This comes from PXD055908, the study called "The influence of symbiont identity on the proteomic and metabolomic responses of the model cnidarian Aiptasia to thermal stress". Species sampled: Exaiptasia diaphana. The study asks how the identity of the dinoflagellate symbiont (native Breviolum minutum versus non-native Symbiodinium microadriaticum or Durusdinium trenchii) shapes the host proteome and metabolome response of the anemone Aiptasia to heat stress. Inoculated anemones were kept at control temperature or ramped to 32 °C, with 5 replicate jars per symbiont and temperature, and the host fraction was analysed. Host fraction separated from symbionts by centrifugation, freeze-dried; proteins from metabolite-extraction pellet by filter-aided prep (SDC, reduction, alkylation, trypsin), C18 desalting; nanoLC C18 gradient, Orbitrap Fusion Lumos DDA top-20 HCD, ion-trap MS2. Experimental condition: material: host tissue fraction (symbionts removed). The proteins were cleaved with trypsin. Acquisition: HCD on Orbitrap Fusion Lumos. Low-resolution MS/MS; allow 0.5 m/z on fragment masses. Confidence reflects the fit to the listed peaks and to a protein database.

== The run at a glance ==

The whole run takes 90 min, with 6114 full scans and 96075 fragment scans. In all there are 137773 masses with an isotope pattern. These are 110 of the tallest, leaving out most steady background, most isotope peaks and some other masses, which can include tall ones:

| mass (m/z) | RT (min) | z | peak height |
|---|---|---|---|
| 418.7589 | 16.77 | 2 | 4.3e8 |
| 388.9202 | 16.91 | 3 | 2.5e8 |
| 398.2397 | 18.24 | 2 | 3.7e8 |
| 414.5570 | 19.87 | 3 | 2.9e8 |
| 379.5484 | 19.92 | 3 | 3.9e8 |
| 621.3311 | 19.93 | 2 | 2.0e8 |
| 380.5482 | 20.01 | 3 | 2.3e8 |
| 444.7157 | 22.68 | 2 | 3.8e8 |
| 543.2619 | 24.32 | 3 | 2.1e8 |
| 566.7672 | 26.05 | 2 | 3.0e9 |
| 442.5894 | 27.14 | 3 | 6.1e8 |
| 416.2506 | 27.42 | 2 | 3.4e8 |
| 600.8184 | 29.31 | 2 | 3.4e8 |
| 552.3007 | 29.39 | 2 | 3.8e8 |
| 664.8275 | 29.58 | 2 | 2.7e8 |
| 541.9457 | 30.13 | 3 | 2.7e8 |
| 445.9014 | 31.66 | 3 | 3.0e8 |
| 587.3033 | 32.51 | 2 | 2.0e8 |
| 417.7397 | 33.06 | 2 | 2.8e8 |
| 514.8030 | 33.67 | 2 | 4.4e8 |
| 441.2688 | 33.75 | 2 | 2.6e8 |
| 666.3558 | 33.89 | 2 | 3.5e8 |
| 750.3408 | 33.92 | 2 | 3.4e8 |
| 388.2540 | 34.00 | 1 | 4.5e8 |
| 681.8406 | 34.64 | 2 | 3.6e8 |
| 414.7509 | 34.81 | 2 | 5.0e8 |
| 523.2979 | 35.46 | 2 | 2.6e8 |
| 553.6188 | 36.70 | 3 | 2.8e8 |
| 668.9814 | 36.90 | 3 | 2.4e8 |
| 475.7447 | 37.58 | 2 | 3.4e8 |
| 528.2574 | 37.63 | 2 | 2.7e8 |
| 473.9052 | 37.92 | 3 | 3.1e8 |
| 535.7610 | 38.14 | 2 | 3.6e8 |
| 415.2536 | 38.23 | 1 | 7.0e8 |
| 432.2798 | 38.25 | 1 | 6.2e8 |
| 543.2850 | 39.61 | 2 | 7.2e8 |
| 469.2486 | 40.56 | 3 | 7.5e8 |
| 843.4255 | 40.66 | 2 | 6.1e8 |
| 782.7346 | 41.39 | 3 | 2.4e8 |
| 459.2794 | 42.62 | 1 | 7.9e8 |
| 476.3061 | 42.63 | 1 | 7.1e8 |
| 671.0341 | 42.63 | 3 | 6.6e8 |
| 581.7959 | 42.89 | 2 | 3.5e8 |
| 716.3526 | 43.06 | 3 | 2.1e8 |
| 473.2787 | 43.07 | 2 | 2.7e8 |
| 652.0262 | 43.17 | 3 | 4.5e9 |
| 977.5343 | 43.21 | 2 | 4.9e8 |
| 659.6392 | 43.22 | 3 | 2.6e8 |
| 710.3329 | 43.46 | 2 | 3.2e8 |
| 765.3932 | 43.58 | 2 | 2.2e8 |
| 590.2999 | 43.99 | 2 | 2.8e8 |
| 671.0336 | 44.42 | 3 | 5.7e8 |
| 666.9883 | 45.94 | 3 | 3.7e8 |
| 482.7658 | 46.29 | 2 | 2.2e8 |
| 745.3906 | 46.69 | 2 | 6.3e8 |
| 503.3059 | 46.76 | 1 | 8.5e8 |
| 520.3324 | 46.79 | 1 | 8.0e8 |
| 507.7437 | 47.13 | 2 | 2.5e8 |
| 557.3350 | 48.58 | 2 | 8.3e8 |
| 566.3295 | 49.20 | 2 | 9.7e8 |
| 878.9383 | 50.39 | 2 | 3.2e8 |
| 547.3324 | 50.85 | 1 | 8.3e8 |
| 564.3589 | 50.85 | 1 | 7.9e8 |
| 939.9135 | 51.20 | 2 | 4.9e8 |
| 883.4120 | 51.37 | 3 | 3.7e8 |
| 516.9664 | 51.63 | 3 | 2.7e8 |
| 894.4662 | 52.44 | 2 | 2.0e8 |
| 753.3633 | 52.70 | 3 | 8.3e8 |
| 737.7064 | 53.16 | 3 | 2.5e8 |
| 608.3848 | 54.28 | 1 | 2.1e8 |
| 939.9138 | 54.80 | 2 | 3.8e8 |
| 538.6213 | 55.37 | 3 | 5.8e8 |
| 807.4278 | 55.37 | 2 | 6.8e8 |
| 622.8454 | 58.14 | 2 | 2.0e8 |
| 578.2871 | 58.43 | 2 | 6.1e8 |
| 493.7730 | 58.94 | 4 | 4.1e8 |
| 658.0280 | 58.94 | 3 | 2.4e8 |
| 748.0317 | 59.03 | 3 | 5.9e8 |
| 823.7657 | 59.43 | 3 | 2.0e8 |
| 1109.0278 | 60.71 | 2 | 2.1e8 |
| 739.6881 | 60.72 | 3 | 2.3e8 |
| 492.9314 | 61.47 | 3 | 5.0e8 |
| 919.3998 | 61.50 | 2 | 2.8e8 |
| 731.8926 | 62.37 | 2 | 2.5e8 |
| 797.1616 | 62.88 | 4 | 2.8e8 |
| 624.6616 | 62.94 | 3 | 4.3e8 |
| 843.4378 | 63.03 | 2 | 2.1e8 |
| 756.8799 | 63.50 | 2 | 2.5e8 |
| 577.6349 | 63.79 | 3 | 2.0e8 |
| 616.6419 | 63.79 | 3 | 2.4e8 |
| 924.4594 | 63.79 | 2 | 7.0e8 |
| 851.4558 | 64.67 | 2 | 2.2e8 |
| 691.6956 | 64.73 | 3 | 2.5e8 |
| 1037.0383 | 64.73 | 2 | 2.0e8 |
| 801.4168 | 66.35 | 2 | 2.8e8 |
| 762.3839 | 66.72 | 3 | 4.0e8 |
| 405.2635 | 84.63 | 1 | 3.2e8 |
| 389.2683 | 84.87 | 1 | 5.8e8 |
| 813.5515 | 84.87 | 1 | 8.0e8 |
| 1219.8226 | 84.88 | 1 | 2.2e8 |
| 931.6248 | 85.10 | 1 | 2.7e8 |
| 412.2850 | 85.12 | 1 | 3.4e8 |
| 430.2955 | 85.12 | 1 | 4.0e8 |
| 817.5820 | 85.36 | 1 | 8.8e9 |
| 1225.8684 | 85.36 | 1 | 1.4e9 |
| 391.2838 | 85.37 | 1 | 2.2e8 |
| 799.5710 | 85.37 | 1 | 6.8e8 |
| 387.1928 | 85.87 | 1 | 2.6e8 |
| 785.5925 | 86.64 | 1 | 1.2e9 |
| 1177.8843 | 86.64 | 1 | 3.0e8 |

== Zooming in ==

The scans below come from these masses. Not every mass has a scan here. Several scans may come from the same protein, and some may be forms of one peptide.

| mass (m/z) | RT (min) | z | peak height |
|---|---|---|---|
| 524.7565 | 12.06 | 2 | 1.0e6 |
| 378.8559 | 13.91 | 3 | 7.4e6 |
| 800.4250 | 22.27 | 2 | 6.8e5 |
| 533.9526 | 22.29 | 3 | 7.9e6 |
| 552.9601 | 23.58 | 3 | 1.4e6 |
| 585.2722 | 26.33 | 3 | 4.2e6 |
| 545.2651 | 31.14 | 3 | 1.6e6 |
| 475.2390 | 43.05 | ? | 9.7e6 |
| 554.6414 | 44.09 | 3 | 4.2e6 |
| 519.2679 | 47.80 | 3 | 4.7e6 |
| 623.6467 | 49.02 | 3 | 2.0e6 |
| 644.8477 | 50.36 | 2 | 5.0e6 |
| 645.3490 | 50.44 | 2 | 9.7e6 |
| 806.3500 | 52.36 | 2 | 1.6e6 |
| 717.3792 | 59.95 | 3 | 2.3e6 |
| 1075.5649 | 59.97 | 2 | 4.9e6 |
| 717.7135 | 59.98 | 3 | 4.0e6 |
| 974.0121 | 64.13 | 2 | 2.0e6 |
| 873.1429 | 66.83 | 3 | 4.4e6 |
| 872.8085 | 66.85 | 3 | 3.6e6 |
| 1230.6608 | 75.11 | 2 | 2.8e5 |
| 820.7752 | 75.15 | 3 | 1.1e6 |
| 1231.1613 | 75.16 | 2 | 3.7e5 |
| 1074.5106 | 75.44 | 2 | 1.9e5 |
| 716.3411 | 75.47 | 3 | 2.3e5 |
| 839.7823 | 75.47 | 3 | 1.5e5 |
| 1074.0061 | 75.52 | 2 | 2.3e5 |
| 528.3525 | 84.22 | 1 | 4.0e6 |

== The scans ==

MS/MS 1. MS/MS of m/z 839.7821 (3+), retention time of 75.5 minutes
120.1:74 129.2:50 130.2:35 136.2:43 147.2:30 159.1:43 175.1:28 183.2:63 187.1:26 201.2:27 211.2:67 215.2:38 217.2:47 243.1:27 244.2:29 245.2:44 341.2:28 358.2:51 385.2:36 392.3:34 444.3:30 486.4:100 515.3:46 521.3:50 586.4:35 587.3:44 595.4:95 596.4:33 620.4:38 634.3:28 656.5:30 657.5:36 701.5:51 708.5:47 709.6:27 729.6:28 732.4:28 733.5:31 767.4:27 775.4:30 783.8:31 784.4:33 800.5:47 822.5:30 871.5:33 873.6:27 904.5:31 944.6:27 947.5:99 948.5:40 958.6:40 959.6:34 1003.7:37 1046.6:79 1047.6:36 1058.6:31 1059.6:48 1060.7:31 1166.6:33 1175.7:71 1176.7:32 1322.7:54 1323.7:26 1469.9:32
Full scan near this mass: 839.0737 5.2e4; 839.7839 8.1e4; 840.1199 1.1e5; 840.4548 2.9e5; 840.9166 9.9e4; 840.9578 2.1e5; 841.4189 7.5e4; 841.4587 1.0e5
Identified fragments: nothing assigned
Rank 1: no confident match

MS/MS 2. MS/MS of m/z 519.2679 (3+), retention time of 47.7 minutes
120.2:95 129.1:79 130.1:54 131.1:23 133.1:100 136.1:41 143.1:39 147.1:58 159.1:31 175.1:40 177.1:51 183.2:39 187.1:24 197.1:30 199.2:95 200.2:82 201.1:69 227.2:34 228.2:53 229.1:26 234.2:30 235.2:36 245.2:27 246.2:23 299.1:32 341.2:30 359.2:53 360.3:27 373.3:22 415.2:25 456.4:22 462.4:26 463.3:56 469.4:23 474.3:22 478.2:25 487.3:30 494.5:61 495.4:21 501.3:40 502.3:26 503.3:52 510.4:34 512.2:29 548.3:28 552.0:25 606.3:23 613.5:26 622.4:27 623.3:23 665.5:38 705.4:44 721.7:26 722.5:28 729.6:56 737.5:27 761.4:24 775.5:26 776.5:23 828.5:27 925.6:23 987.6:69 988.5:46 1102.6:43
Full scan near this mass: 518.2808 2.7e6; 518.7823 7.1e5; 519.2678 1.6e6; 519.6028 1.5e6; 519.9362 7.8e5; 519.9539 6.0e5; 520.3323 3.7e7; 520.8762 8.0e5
Identified fragments: 147.1 [y1 +K] | 761.4 [y5] | 987.6 [y7 +PE] | 494.5 [y7++] | 1102.6 [y8 +D] | 552.0 [y8++] | 665.5 [y10++ +NI] | 227.2 [b2 +IL] | 341.2 [b3 +N] | 705.4 [b11++] | 129.1 [y1-H2O] | 478.2 [y3-H2O] | 606.3 [y4-H2O] | 199.2 [a2] | 136.1 [Y immonium] | 159.1 [W immonium] | 988.5 [y7 isotope]
Rank 1: ILNIDPEHQWYK (strong)
Source protein: Growth factor receptor-bound protein 2 (A0A913XAE1)

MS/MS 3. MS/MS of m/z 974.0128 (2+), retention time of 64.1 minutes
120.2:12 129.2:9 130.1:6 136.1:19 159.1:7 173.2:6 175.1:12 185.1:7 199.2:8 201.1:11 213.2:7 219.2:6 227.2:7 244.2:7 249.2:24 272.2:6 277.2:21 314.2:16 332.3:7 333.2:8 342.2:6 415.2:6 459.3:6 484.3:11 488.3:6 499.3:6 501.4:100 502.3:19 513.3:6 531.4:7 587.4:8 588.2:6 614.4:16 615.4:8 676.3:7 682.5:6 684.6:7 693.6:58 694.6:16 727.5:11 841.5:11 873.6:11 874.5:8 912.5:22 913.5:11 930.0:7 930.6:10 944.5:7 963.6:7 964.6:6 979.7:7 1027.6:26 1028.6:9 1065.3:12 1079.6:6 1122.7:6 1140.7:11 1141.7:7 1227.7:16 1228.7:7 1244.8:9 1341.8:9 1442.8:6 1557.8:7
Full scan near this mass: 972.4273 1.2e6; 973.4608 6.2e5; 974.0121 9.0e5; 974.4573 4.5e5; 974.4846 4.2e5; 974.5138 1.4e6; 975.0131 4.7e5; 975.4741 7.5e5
Identified fragments: 175.1 [y1 +R] | 333.2 [y3 +TG] | 501.4 [y5 +PA] | 614.4 [y6 +I] | 727.5 [y7 +L] | 841.5 [y8 +N] | 912.5 [y9 +A] | 1027.6 [y10 +D] | 1140.7 [y11 +L] | 1227.7 [y12 +S] | 1341.8 [y13 +N] | 1442.8 [y14 +T] | 1557.8 [y15 +D] | 277.2 [b2 +YL] | 484.3 [y5-NH3] | 1122.7 [y11-H2O] | 488.3 [b4-NH3] | 249.2 [a2] | 502.3 [y5 isotope] | 615.4 [y6 isotope] | 913.5 [y9 isotope] | 1028.6 [y10 isotope] | 1141.7 [y11 isotope] | 1228.7 [y12 isotope]
Rank 1: YLIDTNSLDANLIPATGR (very strong)
Source protein: Dihydrolipoamide acetyltransferase component of pyruvate dehydrogenase complex (A0A913Y8K9)

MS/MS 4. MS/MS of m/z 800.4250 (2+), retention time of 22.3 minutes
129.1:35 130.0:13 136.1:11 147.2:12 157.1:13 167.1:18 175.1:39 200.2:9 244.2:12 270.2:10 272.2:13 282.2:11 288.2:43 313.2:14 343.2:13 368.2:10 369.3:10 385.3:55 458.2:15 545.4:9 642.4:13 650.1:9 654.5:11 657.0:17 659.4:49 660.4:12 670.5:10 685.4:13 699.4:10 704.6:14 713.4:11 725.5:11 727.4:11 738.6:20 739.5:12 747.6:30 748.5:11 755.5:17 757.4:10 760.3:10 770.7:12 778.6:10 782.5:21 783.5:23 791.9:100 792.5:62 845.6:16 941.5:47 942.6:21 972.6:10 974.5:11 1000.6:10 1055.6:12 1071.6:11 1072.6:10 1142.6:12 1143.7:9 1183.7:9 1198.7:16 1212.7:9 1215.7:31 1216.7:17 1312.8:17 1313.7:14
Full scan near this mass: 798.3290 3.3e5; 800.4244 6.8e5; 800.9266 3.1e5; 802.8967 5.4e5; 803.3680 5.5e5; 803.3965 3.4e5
Identified fragments: 175.1 [y1 +R] | 288.2 [y2 +L] | 545.4 [y4 +KE] | 659.4 [y5 +N] | 845.6 [y7 +AD] | 974.5 [y8 +E] | 1215.7 [y10 +QL] | 270.2 [b2 +RL] | 385.3 [b3 +D] | 755.5 [b6 +QLE] | 941.5 [b8 +AD] | 1055.6 [b9 +N] | 1183.7 [b10 +K] | 1312.8 [b11 +E] | 157.1 [y1-H2O] | 642.4 [y5-NH3] | 757.4 [y6-NH3] | 1198.7 [y10-NH3] | 368.2 [b3-NH3] | 129.1 [a1] | 727.4 [a6] | 657.0 [b11++ or y11-H2O++] | 713.4 [b12++ or y12-H2O++] | 791.9 [p-H2O++] | 660.4 [y5 isotope] | 942.6 [b8 isotope] | 1216.7 [y10 isotope]
Rank 1: RLDQLEADNKELR (very strong)
Source protein: Elongation factor 1-delta (A0A913WZJ5)

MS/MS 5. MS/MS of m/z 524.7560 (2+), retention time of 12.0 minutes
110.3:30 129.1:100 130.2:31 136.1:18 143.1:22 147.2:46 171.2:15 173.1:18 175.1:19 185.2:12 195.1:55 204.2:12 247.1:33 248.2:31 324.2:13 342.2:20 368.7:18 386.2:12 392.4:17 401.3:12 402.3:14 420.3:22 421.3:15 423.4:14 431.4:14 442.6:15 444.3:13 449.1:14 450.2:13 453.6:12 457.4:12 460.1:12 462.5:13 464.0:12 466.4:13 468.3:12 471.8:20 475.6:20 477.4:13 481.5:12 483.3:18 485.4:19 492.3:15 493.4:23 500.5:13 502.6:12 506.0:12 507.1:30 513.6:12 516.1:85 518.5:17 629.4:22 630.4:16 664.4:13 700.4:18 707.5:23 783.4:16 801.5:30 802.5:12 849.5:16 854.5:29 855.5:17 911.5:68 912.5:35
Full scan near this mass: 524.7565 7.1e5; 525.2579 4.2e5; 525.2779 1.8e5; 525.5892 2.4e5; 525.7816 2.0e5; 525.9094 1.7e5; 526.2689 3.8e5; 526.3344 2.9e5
Identified fragments: 147.2 [y1 +K] | 420.3 [y4 +ATT] | 707.5 [y7 +SAE] | 854.5 [y8 +F] | 911.5 [y9 +G] | 195.1 [b2 +HG] | 342.2 [b3 +F] | 629.4 [b6 +SAE] | 700.4 [b7 +A] | 801.5 [b8 +T] | 129.1 [y1-H2O] | 324.2 [b3-H2O] | 783.4 [b8-H2O] | 516.1 [p-H2O++] | 802.5 [b8 isotope] | 855.5 [y8 isotope] | 912.5 [y9 isotope]
Rank 1: HGFSAEATTK (very strong)
Source protein: Calponin-homology (CH) domain-containing protein (A0A913Y7K3)

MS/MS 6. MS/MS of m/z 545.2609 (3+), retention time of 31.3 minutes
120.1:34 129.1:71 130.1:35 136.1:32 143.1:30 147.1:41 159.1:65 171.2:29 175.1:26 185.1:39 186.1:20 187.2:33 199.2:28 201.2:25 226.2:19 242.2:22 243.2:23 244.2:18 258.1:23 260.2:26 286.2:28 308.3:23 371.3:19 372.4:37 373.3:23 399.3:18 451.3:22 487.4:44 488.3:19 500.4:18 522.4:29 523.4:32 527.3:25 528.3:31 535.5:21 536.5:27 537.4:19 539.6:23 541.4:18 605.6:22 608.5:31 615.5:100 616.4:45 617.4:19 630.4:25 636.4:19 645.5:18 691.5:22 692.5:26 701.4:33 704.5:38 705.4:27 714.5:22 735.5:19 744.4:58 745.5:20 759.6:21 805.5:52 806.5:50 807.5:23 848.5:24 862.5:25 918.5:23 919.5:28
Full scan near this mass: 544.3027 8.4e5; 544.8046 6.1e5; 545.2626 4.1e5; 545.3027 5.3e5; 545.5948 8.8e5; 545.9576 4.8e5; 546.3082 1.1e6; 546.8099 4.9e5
Identified fragments: 147.1 [y1 +K] | 187.2 [y3++ +EP] | 744.4 [y6 +KQD] | 286.2 [b3 +STP] | 372.4 [b7++] | 129.1 [y1-H2O] | 226.2 [y2-H2O] | 171.2 [b2-H2O] | 735.5 [b13-H2O++] | 258.1 [a3 or b5++] | 539.6 [p-H2O+++] | 120.1 [F immonium] | 745.5 [y6 isotope]
Rank 1: STPDNIDFKQDEPK (very strong)
Source protein: FAM194 C-terminal domain-containing protein (A0A913XCY2)

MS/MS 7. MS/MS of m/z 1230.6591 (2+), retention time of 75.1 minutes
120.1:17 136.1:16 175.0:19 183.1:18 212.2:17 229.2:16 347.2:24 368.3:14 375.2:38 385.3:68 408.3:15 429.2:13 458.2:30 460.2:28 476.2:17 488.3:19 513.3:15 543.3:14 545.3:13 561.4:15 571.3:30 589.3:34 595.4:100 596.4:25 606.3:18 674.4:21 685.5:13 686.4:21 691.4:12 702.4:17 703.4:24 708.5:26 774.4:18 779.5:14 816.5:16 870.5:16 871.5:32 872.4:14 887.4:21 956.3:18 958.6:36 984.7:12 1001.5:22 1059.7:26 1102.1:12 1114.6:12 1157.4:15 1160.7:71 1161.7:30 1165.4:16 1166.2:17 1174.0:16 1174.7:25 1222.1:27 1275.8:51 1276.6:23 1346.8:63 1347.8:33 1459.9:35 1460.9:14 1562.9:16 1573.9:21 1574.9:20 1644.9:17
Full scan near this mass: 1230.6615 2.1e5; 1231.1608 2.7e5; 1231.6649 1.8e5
Identified fragments: 175.0 [y1 +R] | 385.3 [y3 +PL] | 595.4 [y5 +PI] | 708.5 [y6 +L] | 871.5 [y7 +Y] | 958.6 [y8 +S] | 1059.7 [y9 +T] | 1160.7 [y10 +T] | 1275.8 [y11 +D] | 1346.8 [y12 +A] | 1459.9 [y13 +L] | 1573.9 [y14 +N] | 1644.9 [y15 +A] | 488.3 [b5] | 589.3 [b6 +T] | 702.4 [b7 +L] | 816.5 [b8 +N] | 887.4 [b9 +A] | 1001.5 [b10 +N] | 1114.6 [b11 +L] | 368.3 [y3-NH3] | 691.4 [y6-NH3] | 571.3 [b6-H2O] | 870.5 [b9-NH3] | 183.1 [a2] | 460.2 [a5] | 561.4 [a6] | 674.4 [a7] | 136.1 [Y immonium] | 596.4 [y5 isotope] | 872.4 [y7 isotope] | 1161.7 [y10 isotope] | 1276.6 [y11 isotope] | 1347.8 [y12 isotope] | 1460.9 [y13 isotope] | 1574.9 [y14 isotope]
Rank 1: LPGGYTLNANLADTTSYLPIPLR (very strong)
Source protein: Uncharacterized protein (A0A913YWH6)

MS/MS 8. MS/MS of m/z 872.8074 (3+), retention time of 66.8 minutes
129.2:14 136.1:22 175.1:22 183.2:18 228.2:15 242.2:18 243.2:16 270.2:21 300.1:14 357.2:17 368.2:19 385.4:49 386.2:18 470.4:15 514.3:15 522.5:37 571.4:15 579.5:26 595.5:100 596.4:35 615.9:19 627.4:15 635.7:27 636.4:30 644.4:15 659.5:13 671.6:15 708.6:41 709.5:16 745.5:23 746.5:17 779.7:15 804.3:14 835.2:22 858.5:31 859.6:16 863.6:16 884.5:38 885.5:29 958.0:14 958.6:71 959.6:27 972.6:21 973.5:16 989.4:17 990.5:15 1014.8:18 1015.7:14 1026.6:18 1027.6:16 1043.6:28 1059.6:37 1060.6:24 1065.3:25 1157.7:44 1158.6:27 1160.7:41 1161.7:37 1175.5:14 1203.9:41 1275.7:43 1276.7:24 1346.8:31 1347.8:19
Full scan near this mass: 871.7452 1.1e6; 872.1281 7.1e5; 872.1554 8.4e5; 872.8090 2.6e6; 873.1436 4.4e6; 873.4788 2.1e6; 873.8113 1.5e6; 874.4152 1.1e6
Against scan 7, this peptide measures about 156.10 Da heavier. Recurring here: scan 7's y3, y5, y6, y8, y9, y10, y11 and y12. Moved by the same mass: that scan's b5 to 644.4 (b6 here), b6 to 745.5 (b7 here), b7 to 858.5 (b8 here), b8 to 972.6 (b9 here), b9 to 1043.6 (b10 here).
Identified fragments: 175.1 [y1 +R] | 385.4 [y3 +PL] | 595.5 [y5 +PI] | 708.6 [y6 +L] | 958.6 [y8 +SY] | 1059.6 [y9 +T] | 1160.7 [y10 +T] | 1275.7 [y11 +D] | 1346.8 [y12 +A] | 270.2 [b2 +RL] | 644.4 [b6] | 745.5 [b7 +T] | 858.5 [b8 +L] | 972.6 [b9 +N] | 1043.6 [b10 +A] | 522.5 [b10++] | 1157.7 [b11 +N] | 579.5 [b11++] | 635.7 [b12++ +L] | 671.6 [b13++ +A] | 779.7 [b15++ +DT] | 368.2 [y3-NH3] | 1026.6 [b10-NH3] | 129.2 [a1] | 242.2 [a2] | 136.1 [Y immonium] | 386.2 [y3 isotope] | 596.4 [y5 isotope] | 709.5 [y6 isotope] | 859.6 [b8 isotope] | 959.6 [y8 isotope] | 973.5 [b9 isotope] | 1060.6 [y9 isotope] | 1158.6 [b11 isotope] | 1161.7 [y10 isotope] | 1276.7 [y11 isotope] | 1347.8 [y12 isotope]
Rank 1: RLPGGYTLNANLADTTSYLPIPLR (very strong)
Source protein: Uncharacterized protein (A0A913YWH6)

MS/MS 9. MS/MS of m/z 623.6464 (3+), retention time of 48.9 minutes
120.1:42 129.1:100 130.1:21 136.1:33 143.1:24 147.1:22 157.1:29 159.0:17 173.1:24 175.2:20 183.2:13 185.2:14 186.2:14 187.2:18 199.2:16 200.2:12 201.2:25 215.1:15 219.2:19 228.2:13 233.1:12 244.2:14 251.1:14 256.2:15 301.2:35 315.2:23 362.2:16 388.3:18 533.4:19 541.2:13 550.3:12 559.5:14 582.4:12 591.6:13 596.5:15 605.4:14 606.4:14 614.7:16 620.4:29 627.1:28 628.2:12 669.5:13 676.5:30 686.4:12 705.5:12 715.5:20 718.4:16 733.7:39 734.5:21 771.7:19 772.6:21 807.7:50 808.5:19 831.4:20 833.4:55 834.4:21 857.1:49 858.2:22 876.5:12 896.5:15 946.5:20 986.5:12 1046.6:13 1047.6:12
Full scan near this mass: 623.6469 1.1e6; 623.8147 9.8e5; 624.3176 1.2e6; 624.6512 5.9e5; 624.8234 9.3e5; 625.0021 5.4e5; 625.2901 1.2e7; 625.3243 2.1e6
Identified fragments: 147.1 [y1 +K] | 301.2 [y3 +PG] | 388.3 [y4 +S] | 627.1 [y11++] | 676.5 [y12++ +V] | 733.7 [y13++ +D] | 807.7 [y14++ +F] | 857.1 [y15++ +V] | 157.1 [b2 +GV] | 256.2 [b3 +V] | 686.4 [b7-H2O] | 228.2 [a3] | 129.1 [a2 or y1-H2O] | 833.4 [b8 or b15++] | 120.1 [F immonium] | 136.1 [Y immonium]
Rank 1: GVVFDVSEEKDLYSPGK (very strong)
Source protein: Cytochrome b5 heme-binding domain-containing protein (A0A913WSQ5)

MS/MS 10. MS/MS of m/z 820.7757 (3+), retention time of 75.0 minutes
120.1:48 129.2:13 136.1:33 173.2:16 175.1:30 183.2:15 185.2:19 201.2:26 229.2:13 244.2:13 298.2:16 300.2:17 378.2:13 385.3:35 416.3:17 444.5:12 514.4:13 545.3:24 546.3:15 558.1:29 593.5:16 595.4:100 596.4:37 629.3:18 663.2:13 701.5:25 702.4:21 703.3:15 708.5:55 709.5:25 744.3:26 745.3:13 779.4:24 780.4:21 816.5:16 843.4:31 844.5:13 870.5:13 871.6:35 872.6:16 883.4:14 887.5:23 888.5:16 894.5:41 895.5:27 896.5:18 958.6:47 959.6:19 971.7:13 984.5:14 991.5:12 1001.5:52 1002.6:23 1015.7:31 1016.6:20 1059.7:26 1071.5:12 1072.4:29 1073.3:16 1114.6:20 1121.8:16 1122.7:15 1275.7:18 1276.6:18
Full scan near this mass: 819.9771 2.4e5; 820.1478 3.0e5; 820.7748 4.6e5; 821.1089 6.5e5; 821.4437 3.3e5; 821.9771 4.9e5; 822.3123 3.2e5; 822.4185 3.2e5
The same neutral mass as scan 7, at another charge and at about the same time. Recurring here: that scan's y1, y3, y5, y6, y7, y8, y9 and y11.
Identified fragments: 175.1 [y1 +R] | 385.3 [y3 +PL] | 595.4 [y5 +PI] | 298.2 [y5++] | 708.5 [y6 +L] | 871.6 [y7 +Y] | 958.6 [y8 +S] | 1059.7 [y9 +T] | 1275.7 [y11 +DT] | 816.5 [b8] | 887.5 [b9 +A] | 1001.5 [b10 +N] | 1114.6 [b11 +L] | 558.1 [b11++] | 593.5 [b12++ +A] | 701.5 [b14++ +DT] | 984.5 [b10-NH3] | 183.2 [a2] | 136.1 [Y immonium] | 596.4 [y5 isotope] | 709.5 [y6 isotope] | 872.6 [y7 isotope] | 888.5 [b9 isotope] | 959.6 [y8 isotope] | 1002.6 [b10 isotope] | 1276.6 [y11 isotope]
Rank 1: LPGGYTLNANLADTTSYLPIPLR (very strong)
Source protein: Uncharacterized protein (A0A913YWH6)

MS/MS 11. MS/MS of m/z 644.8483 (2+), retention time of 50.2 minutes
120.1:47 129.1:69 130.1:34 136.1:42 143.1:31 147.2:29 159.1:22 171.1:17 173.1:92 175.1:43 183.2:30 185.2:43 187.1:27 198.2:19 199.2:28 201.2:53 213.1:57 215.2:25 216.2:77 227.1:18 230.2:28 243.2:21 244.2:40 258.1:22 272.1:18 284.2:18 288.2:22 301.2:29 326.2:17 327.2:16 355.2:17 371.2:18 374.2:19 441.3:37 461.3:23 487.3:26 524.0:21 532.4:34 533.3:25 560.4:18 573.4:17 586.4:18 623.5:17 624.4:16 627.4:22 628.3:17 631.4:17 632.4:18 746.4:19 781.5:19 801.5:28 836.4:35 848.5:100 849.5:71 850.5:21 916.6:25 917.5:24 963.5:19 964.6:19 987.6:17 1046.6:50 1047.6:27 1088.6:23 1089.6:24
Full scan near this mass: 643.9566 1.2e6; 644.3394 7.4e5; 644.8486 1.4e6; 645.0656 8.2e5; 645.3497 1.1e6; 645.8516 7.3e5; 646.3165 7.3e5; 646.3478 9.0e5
Identified fragments: 147.2 [y1 +K] | 532.4 [y5] | 631.4 [y6 +V] | 801.5 [y8 +GL] | 916.6 [y9 +D] | 987.6 [y10 +A] | 1088.6 [y11 +T] | 201.2 [b2 +SI] | 129.1 [y1-H2O] | 272.1 [y3-NH3] | 183.2 [b2-H2O] | 284.2 [b3-H2O] | 355.2 [b4-H2O] | 173.1 [a2] | 159.1 [W immonium]
Rank 1: SITADGLVWGAAK (strong)
Source protein: Elongation factor 1-delta (A0A913WZJ5)

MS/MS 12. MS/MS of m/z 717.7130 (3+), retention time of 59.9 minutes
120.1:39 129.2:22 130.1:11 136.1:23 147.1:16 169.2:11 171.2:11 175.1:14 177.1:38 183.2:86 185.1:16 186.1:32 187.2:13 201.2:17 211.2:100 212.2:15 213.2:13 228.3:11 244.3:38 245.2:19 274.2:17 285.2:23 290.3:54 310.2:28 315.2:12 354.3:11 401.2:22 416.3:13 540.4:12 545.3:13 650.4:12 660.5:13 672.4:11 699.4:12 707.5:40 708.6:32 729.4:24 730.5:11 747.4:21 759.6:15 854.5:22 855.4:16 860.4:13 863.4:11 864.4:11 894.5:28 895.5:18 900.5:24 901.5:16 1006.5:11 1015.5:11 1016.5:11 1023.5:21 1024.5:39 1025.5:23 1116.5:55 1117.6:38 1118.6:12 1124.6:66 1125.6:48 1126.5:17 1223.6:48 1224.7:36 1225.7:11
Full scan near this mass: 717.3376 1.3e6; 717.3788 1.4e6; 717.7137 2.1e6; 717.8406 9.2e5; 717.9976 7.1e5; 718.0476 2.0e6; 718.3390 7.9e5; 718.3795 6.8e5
Identified fragments: 147.1 [y1 +K] | 707.5 [y6] | 354.3 [y6++] | 854.5 [y7 +F] | 1024.5 [y9 +GL] | 186.1 [b2 +GQ] | 285.2 [b3 +V] | 129.2 [y1-H2O] | 228.3 [y2-H2O] | 169.2 [b2-NH3] | 120.1 [F immonium] | 136.1 [Y immonium] | 855.4 [y7 isotope] | 1025.5 [y9 isotope]
Rank 1: GQVVTGNLSGNVGLFPSNYVK as its M+1 isotope (strong)
Source protein: Growth factor receptor-bound protein 2 (A0A913XAE1)

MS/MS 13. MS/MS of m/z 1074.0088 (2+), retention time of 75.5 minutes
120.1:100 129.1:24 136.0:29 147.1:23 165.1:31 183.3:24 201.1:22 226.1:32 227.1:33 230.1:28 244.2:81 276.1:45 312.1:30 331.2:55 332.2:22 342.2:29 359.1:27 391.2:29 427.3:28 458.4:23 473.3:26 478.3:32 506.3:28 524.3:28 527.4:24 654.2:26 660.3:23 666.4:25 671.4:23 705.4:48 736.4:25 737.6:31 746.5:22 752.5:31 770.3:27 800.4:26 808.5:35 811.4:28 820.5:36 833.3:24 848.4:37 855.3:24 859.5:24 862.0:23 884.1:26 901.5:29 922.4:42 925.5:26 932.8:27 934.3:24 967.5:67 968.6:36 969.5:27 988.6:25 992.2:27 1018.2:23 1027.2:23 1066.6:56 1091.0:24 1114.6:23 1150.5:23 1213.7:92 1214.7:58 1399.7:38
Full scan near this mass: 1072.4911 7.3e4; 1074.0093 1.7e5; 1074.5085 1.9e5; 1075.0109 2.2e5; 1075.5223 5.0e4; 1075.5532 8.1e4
Identified fragments: 147.1 [y1 +K] | 244.2 [y2 +P] | 331.2 [y3 +S] | 478.3 [y4 +F] | 705.4 [y6 +NL] | 820.5 [y7 +D] | 967.5 [y8 +F] | 1066.6 [y9 +V] | 1213.7 [y10 +F] | 1399.7 [y12 +SV] | 276.1 [b2 +FQ] | 391.2 [b3 +D] | 506.3 [b4 +D] | 934.3 [b8] | 129.1 [y1-H2O] | 226.1 [y2-H2O] | 227.1 [y2-NH3] | 968.6 [y8 isotope] | 1214.7 [y10 isotope]
Rank 1: FQDDQNSVFVFDNLFSPK (very strong)
Source protein: Prolyl 4-hydroxylase alpha subunit domain-containing protein (A0A913X1F3)

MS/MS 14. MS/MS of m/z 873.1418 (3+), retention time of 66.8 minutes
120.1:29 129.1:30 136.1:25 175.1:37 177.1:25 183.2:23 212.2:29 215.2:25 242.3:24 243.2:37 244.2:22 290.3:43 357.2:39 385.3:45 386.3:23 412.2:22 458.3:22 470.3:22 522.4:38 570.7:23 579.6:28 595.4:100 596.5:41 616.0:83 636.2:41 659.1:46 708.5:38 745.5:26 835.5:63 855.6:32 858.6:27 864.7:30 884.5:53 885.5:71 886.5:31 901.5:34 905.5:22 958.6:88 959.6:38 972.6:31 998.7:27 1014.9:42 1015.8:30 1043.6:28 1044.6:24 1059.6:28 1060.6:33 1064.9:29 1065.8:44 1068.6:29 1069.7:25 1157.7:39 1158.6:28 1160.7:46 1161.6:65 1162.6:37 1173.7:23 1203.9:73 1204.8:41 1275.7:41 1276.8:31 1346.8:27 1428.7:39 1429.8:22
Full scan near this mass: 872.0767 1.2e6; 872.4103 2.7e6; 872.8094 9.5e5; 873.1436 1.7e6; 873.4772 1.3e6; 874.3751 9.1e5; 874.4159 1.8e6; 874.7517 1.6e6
Identified fragments: 175.1 [y1 +R] | 385.3 [y3 +PL] | 595.4 [y5 +PI] | 708.5 [y6 +L] | 958.6 [y8 +SY] | 1059.6 [y9 +T] | 1160.7 [y10 +T] | 1275.7 [y11 +D] | 1346.8 [y12 +A] | 1068.6 [y19++] | 745.5 [b7] | 858.6 [b8 +L] | 972.6 [b9 +N] | 1043.6 [b10 +A] | 522.4 [b10++] | 1157.7 [b11 +N] | 579.6 [b11++] | 636.2 [b12++ +L] | 129.1 [a1] | 242.3 [a2] | 136.1 [Y immonium] | 596.5 [y5 isotope] | 959.6 [y8 isotope] | 1044.6 [b10 isotope] | 1158.6 [b11 isotope] | 1276.8 [y11 isotope]
Rank 1: RLPGGYTLNANLADTTSYLPIPLR as its M+1 isotope (very strong)
Source protein: Uncharacterized protein (A0A913YWH6)

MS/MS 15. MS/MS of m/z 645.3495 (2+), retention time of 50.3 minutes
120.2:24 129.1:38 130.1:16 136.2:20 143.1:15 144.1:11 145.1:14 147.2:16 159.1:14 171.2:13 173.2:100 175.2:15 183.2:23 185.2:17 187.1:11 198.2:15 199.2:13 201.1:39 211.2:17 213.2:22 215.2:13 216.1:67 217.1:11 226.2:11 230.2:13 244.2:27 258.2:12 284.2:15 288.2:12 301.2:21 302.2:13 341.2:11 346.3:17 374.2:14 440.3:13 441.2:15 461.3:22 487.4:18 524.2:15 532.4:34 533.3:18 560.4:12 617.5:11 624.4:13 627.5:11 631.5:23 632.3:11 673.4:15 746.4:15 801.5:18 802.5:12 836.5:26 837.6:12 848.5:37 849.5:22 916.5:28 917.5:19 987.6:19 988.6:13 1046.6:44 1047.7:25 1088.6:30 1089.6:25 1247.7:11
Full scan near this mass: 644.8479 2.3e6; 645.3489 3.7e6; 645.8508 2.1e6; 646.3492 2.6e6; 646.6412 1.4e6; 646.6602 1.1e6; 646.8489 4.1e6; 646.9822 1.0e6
Identified fragments: 147.2 [y1 +K] | 346.3 [y4 +GAA] | 532.4 [y5 +W] | 631.5 [y6 +V] | 801.5 [y8 +GL] | 916.5 [y9 +D] | 987.6 [y10 +A] | 1088.6 [y11 +T] | 201.1 [b2 +SI] | 302.2 [b3 +T] | 129.1 [y1-H2O] | 183.2 [b2-H2O] | 284.2 [b3-H2O] | 173.2 [a2] | 159.1 [W immonium] | 632.3 [y6 isotope] | 802.5 [y8 isotope] | 917.5 [y9 isotope] | 988.6 [y10 isotope] | 1089.6 [y11 isotope]
Rank 1: SITADGLVWGAAK as its M+1 isotope (very strong)
Source protein: Elongation factor 1-delta (A0A913WZJ5)

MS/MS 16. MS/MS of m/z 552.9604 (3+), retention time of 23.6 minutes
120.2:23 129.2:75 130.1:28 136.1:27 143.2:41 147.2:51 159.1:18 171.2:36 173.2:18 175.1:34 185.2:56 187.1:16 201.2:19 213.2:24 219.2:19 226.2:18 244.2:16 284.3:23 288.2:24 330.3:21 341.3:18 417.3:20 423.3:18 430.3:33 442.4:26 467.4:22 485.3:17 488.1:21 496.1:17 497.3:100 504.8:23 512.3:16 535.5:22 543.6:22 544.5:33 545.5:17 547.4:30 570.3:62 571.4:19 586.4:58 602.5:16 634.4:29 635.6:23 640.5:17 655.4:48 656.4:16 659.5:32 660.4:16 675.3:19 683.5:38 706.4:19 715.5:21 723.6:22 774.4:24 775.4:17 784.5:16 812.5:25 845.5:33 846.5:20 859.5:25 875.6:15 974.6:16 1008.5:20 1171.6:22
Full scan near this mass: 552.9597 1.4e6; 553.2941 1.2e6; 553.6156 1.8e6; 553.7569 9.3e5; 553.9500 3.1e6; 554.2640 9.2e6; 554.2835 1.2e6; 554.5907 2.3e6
Against scan 4, this peptide measures about 57.02 Da heavier. Recurring here: that scan's y1, y2, y5, y7 and y8. Moved by the same mass: scan 4's b6 to 812.5.
Identified fragments: 175.1 [y1 +R] | 288.2 [y2 +L] | 417.3 [y3 +E] | 659.5 [y5 +NK] | 330.3 [y5++] | 774.4 [y6 +D] | 845.5 [y7 +A] | 423.3 [y7++] | 974.6 [y8 +E] | 488.1 [y8++] | 544.5 [y9++ +L] | 570.3 [b4] | 683.5 [b5 +L] | 812.5 [b6 +E] | 535.5 [y9-H2O++] | 655.4 [a5] | 442.4 [b3 or b7++] | 547.4 [p-H2O+++] | 571.4 [b4 isotope] | 660.4 [y5 isotope] | 846.5 [y7 isotope]
Rank 1: [Carbamidomethyl]-RLDQLEADNKELR (weak) / RLD[Carbamidomethyl]QLEADNKELR (very weak)
The peaks do not settle the modification site.
Source protein: Elongation factor 1-delta (A0A913WZJ5), if the peptide is right

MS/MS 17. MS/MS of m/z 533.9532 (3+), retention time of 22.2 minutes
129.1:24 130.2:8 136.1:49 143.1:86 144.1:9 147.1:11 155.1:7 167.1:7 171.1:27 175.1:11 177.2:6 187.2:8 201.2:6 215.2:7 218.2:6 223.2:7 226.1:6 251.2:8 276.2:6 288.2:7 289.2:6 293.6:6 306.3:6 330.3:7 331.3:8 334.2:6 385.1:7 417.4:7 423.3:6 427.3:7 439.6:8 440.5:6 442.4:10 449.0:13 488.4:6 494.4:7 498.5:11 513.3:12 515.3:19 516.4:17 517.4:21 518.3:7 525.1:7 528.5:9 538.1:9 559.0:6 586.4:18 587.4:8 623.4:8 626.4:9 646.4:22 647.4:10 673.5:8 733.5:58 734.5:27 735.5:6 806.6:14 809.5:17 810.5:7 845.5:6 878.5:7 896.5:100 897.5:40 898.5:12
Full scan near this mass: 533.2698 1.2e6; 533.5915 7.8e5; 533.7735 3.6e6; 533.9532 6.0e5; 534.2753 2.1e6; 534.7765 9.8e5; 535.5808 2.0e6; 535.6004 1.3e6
Same neutral mass as scan 4, in a different charge state and at about the same time. The peaks in common include that scan's b3, y1, y2 and y7.
Identified fragments: 175.1 [y1 +R] | 288.2 [y2 +L] | 417.4 [y3 +E] | 330.3 [y5++ +NK] | 845.5 [y7 +AD] | 423.3 [y7++] | 136.1 [b2++ +RL] | 385.1 [b3 +D] | 513.3 [b4 +Q] | 626.4 [b5 +L] | 129.1 [a1]
Rank 1: RLDQLEADNKELR (very strong)
Source protein: Elongation factor 1-delta (A0A913WZJ5)

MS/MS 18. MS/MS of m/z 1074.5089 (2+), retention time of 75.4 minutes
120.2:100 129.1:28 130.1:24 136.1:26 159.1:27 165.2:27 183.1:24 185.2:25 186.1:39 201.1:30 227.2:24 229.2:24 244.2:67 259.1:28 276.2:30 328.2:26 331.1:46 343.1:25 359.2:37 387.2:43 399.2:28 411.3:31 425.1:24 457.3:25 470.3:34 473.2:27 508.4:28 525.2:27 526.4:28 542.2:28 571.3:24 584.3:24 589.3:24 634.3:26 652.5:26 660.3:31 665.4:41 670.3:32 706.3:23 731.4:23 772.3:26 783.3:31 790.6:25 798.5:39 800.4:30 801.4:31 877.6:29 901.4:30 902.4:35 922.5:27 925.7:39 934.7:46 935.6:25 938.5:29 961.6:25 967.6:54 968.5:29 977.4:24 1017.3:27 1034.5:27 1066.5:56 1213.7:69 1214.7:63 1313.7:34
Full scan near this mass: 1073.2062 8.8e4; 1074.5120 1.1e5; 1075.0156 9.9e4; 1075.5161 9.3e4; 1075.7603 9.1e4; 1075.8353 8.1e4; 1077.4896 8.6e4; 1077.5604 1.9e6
Identified fragments: 244.2 [y2 +PK] | 331.1 [y3 +S] | 967.6 [y8] | 1066.5 [y9 +V] | 1213.7 [y10 +F] | 276.2 [b2 +FQ] | 634.3 [b5 +DDQ] | 129.1 [y1-H2O] | 227.2 [y2-NH3] | 259.1 [b2-NH3] | 731.4 [b6-NH3] | 968.5 [y8 isotope] | 1214.7 [y10 isotope]
Rank 1: FQDDQNSVFVFDNLFSPK as its M+1 isotope (strong)
Source protein: Prolyl 4-hydroxylase alpha subunit domain-containing protein (A0A913X1F3)

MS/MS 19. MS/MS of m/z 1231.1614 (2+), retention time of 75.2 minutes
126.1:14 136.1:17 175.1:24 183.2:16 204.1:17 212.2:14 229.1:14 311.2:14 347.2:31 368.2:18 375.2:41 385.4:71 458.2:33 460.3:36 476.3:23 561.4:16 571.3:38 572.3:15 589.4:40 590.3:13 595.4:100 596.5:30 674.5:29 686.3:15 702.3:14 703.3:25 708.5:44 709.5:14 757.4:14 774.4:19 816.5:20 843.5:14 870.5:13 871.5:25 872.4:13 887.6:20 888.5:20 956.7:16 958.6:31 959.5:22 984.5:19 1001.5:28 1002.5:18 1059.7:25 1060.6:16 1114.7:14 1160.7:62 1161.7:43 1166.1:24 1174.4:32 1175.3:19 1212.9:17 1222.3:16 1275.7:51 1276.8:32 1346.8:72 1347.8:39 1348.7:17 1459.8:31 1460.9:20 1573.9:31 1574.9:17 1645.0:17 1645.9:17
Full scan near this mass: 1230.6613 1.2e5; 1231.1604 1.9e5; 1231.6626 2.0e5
Identified fragments: 175.1 [y1 +R] | 385.4 [y3 +PL] | 595.4 [y5 +PI] | 708.5 [y6 +L] | 871.5 [y7 +Y] | 958.6 [y8 +S] | 1059.7 [y9 +T] | 1160.7 [y10 +T] | 1275.7 [y11 +D] | 1346.8 [y12 +A] | 1459.8 [y13 +L] | 1573.9 [y14 +N] | 1645.0 [y15 +A] | 1174.4 [y22++] | 589.4 [b6] | 702.3 [b7 +L] | 816.5 [b8 +N] | 887.6 [b9 +A] | 1001.5 [b10 +N] | 1114.7 [b11 +L] | 368.2 [y3-NH3] | 571.3 [b6-H2O] | 870.5 [b9-NH3] | 984.5 [b10-NH3] | 183.2 [a2] | 460.3 [a5] | 561.4 [a6] | 674.5 [a7] | 136.1 [Y immonium] | 572.3 [b6-H2O isotope] | 590.3 [b6 isotope] | 596.5 [y5 isotope] | 709.5 [y6 isotope] | 872.4 [y7 isotope] | 959.5 [y8 isotope] | 1002.5 [b10 isotope] | 1060.6 [y9 isotope] | 1161.7 [y10 isotope] | 1276.8 [y11 isotope] | 1347.8 [y12 isotope] | 1460.9 [y13 isotope] | 1574.9 [y14 isotope] | 1645.9 [y15 isotope]
Rank 1: LPGGYTLNANLADTTSYLPIPLR as its M+1 isotope (very strong)
Source protein: Uncharacterized protein (A0A913YWH6)

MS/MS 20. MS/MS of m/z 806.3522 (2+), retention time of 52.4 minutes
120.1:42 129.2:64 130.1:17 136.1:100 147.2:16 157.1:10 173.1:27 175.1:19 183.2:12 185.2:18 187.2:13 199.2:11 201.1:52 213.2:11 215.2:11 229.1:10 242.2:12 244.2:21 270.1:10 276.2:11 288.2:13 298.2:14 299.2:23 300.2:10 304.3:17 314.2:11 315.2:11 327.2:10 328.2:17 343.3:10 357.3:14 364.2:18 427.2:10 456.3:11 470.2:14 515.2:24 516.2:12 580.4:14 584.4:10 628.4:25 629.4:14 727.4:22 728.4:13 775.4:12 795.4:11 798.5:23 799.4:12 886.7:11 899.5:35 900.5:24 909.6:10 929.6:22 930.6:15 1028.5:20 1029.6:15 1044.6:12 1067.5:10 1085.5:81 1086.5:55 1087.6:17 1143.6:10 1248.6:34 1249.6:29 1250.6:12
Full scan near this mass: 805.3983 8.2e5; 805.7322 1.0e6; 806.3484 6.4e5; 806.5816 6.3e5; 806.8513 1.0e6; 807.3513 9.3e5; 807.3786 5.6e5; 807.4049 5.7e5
Identified fragments: 175.1 [y1 +R] | 304.3 [y2 +E] | 580.4 [y4 +FE] | 727.4 [y5 +F] | 798.5 [y6 +A] | 899.5 [y7 +T] | 1028.5 [y8 +E] | 1085.5 [y9 +G] | 1248.6 [y10 +Y] | 201.1 [b2 +AE] | 364.2 [b3 +Y] | 584.4 [b5 +YG] | 157.1 [y1-H2O] | 1067.5 [y9-H2O] | 183.2 [b2-H2O] | 173.1 [a2] | 120.1 [F immonium] | 136.1 [Y immonium] | 728.4 [y5 isotope] | 799.4 [y6 isotope] | 900.5 [y7 isotope] | 1029.6 [y8 isotope] | 1086.5 [y9 isotope] | 1249.6 [y10 isotope]
Rank 1: AEYYGETAFFEER (very strong)
Source protein: Prolyl 4-hydroxylase alpha subunit domain-containing protein (A0A913X1F3)

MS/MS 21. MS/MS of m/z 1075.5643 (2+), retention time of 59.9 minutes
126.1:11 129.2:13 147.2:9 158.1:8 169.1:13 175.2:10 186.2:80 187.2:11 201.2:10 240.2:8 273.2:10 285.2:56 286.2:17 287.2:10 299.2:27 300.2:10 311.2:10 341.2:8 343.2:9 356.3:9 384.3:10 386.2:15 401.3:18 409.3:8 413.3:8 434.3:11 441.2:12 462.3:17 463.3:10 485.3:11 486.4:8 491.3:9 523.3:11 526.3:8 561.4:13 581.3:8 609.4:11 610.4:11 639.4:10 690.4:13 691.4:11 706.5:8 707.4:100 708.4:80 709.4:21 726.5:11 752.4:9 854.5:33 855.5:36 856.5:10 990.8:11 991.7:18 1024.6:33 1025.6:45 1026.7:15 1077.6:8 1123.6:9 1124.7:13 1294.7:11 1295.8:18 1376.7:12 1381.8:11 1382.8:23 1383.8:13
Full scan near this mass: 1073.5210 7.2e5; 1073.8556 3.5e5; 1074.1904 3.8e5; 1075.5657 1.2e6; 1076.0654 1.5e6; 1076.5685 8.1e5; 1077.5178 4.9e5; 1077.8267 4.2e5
Identified fragments: 147.2 [y1 +K] | 409.3 [y3 +YV] | 523.3 [y4 +N] | 610.4 [y5 +S] | 707.4 [y6 +P] | 854.5 [y7 +F] | 1024.6 [y9 +GL] | 1123.6 [y10 +V] | 1294.7 [y12 +GN] | 1381.8 [y13 +S] | 186.2 [b2 +GQ] | 285.2 [b3 +V] | 384.3 [b4 +V] | 485.3 [b5 +T] | 856.5 [b9] | 129.2 [y1-H2O] | 169.1 [b2-NH3] | 639.4 [b7-NH3] | 752.4 [b8-NH3] | 158.1 [a2] | 356.3 [a4]
Rank 1: GQVVTGNLSGNVGLFPSNYVK (very strong)
Source protein: Growth factor receptor-bound protein 2 (A0A913XAE1)

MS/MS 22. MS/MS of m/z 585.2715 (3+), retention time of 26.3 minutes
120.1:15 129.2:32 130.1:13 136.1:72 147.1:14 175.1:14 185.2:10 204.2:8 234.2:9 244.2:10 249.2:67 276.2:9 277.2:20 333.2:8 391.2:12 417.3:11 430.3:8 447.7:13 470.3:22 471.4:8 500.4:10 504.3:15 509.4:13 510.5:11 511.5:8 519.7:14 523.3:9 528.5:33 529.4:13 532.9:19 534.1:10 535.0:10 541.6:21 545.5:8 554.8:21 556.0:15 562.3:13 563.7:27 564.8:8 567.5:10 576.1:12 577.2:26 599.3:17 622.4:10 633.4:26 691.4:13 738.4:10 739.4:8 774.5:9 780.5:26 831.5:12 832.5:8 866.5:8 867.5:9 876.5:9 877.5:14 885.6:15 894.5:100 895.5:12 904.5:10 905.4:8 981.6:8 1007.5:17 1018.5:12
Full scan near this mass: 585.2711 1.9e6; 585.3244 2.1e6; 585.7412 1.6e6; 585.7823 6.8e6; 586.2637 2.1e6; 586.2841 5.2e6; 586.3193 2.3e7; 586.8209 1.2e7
Identified fragments: 147.1 [y1 +K] | 509.4 [y4 +SFK] | 622.4 [y5 +L] | 866.5 [y7 +DE] | 981.6 [y8 +D] | 535.0 [y9++ +S] | 528.5 [b4] | 599.3 [b5 +A] | 129.2 [y1-H2O] | 120.1 [F immonium] | 529.4 [b4 isotope]
Rank 1: HDFQASSDDELSFKK (strong)
Source protein: Growth factor receptor-bound protein 2 (A0A913XAE1)

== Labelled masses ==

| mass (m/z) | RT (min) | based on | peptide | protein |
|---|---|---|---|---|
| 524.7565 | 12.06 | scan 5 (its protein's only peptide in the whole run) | HGFSAEATTK | Calponin-homology (CH) domain-containing protein (A0A913Y7K3) (rests on one peptide) |
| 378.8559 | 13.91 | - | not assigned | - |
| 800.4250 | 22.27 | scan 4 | RLDQLEADNKELR | Elongation factor 1-delta (A0A913WZJ5) |
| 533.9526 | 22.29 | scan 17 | RLDQLEADNKELR | Elongation factor 1-delta (A0A913WZJ5) |
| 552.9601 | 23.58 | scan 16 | [Carbamidomethyl]-RLDQLEADNKELR (uncertain) | Elongation factor 1-delta (A0A913WZJ5), if the peptide is right |
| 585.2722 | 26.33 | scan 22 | HDFQASSDDELSFKK | Growth factor receptor-bound protein 2 (A0A913XAE1) |
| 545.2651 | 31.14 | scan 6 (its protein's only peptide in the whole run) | STPDNIDFKQDEPK | FAM194 C-terminal domain-containing protein (A0A913XCY2) (rests on one peptide) |
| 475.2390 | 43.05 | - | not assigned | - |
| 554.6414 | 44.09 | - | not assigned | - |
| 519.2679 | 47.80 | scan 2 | ILNIDPEHQWYK | Growth factor receptor-bound protein 2 (A0A913XAE1) |
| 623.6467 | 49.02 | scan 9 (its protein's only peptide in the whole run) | GVVFDVSEEKDLYSPGK | Cytochrome b5 heme-binding domain-containing protein (A0A913WSQ5) (rests on one peptide) |
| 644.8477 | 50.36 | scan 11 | SITADGLVWGAAK | Elongation factor 1-delta (A0A913WZJ5) |
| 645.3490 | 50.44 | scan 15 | SITADGLVWGAAK as its M+1 isotope | Elongation factor 1-delta (A0A913WZJ5) |
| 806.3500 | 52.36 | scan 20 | AEYYGETAFFEER | Prolyl 4-hydroxylase alpha subunit domain-containing protein (A0A913X1F3) |
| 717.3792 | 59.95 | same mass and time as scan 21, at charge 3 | GQVVTGNLSGNVGLFPSNYVK | Growth factor receptor-bound protein 2 (A0A913XAE1) |
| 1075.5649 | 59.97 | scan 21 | GQVVTGNLSGNVGLFPSNYVK | Growth factor receptor-bound protein 2 (A0A913XAE1) |
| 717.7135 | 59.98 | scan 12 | GQVVTGNLSGNVGLFPSNYVK as its M+1 isotope | Growth factor receptor-bound protein 2 (A0A913XAE1) |
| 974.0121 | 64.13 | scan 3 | YLIDTNSLDANLIPATGR | Dihydrolipoamide acetyltransferase component of pyruvate dehydrogenase complex (A0A913Y8K9) |
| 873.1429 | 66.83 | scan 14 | RLPGGYTLNANLADTTSYLPIPLR as its M+1 isotope | Uncharacterized protein (A0A913YWH6) |
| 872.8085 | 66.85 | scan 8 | RLPGGYTLNANLADTTSYLPIPLR | Uncharacterized protein (A0A913YWH6) |
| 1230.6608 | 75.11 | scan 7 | LPGGYTLNANLADTTSYLPIPLR | Uncharacterized protein (A0A913YWH6) |
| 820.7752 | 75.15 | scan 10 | LPGGYTLNANLADTTSYLPIPLR | Uncharacterized protein (A0A913YWH6) |
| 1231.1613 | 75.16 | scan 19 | LPGGYTLNANLADTTSYLPIPLR as its M+1 isotope | Uncharacterized protein (A0A913YWH6) |
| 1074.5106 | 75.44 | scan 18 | FQDDQNSVFVFDNLFSPK as its M+1 isotope | Prolyl 4-hydroxylase alpha subunit domain-containing protein (A0A913X1F3) |
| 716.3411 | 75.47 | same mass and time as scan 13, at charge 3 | FQDDQNSVFVFDNLFSPK | Prolyl 4-hydroxylase alpha subunit domain-containing protein (A0A913X1F3) |
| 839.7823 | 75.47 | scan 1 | not assigned | - |
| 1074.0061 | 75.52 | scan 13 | FQDDQNSVFVFDNLFSPK | Prolyl 4-hydroxylase alpha subunit domain-containing protein (A0A913X1F3) |
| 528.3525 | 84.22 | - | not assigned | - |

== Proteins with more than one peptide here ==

- Scans 2, 12, 21 and 22: 3 peptides of Growth factor receptor-bound protein 2 (A0A913XAE1). These scans cover residues 7-21, 27-38 and 200-220 of its 223 residues.
- Scans 4, 11, 15 and 17: 2 peptides of Elongation factor 1-delta (A0A913WZJ5). These scans cover residues 130-142 and 263-275 of its 324 residues. Scan 16 may belong here too.
- Scans 7, 8, 10, 14 and 19: 2 peptides of Uncharacterized protein (A0A913YWH6). These scans cover residues 186-209 of its 313 residues.
- Scans 13, 18 and 20: 2 peptides of Prolyl 4-hydroxylase alpha subunit domain-containing protein (A0A913X1F3). These scans cover residues 35-52 and 396-408 of its 542 residues.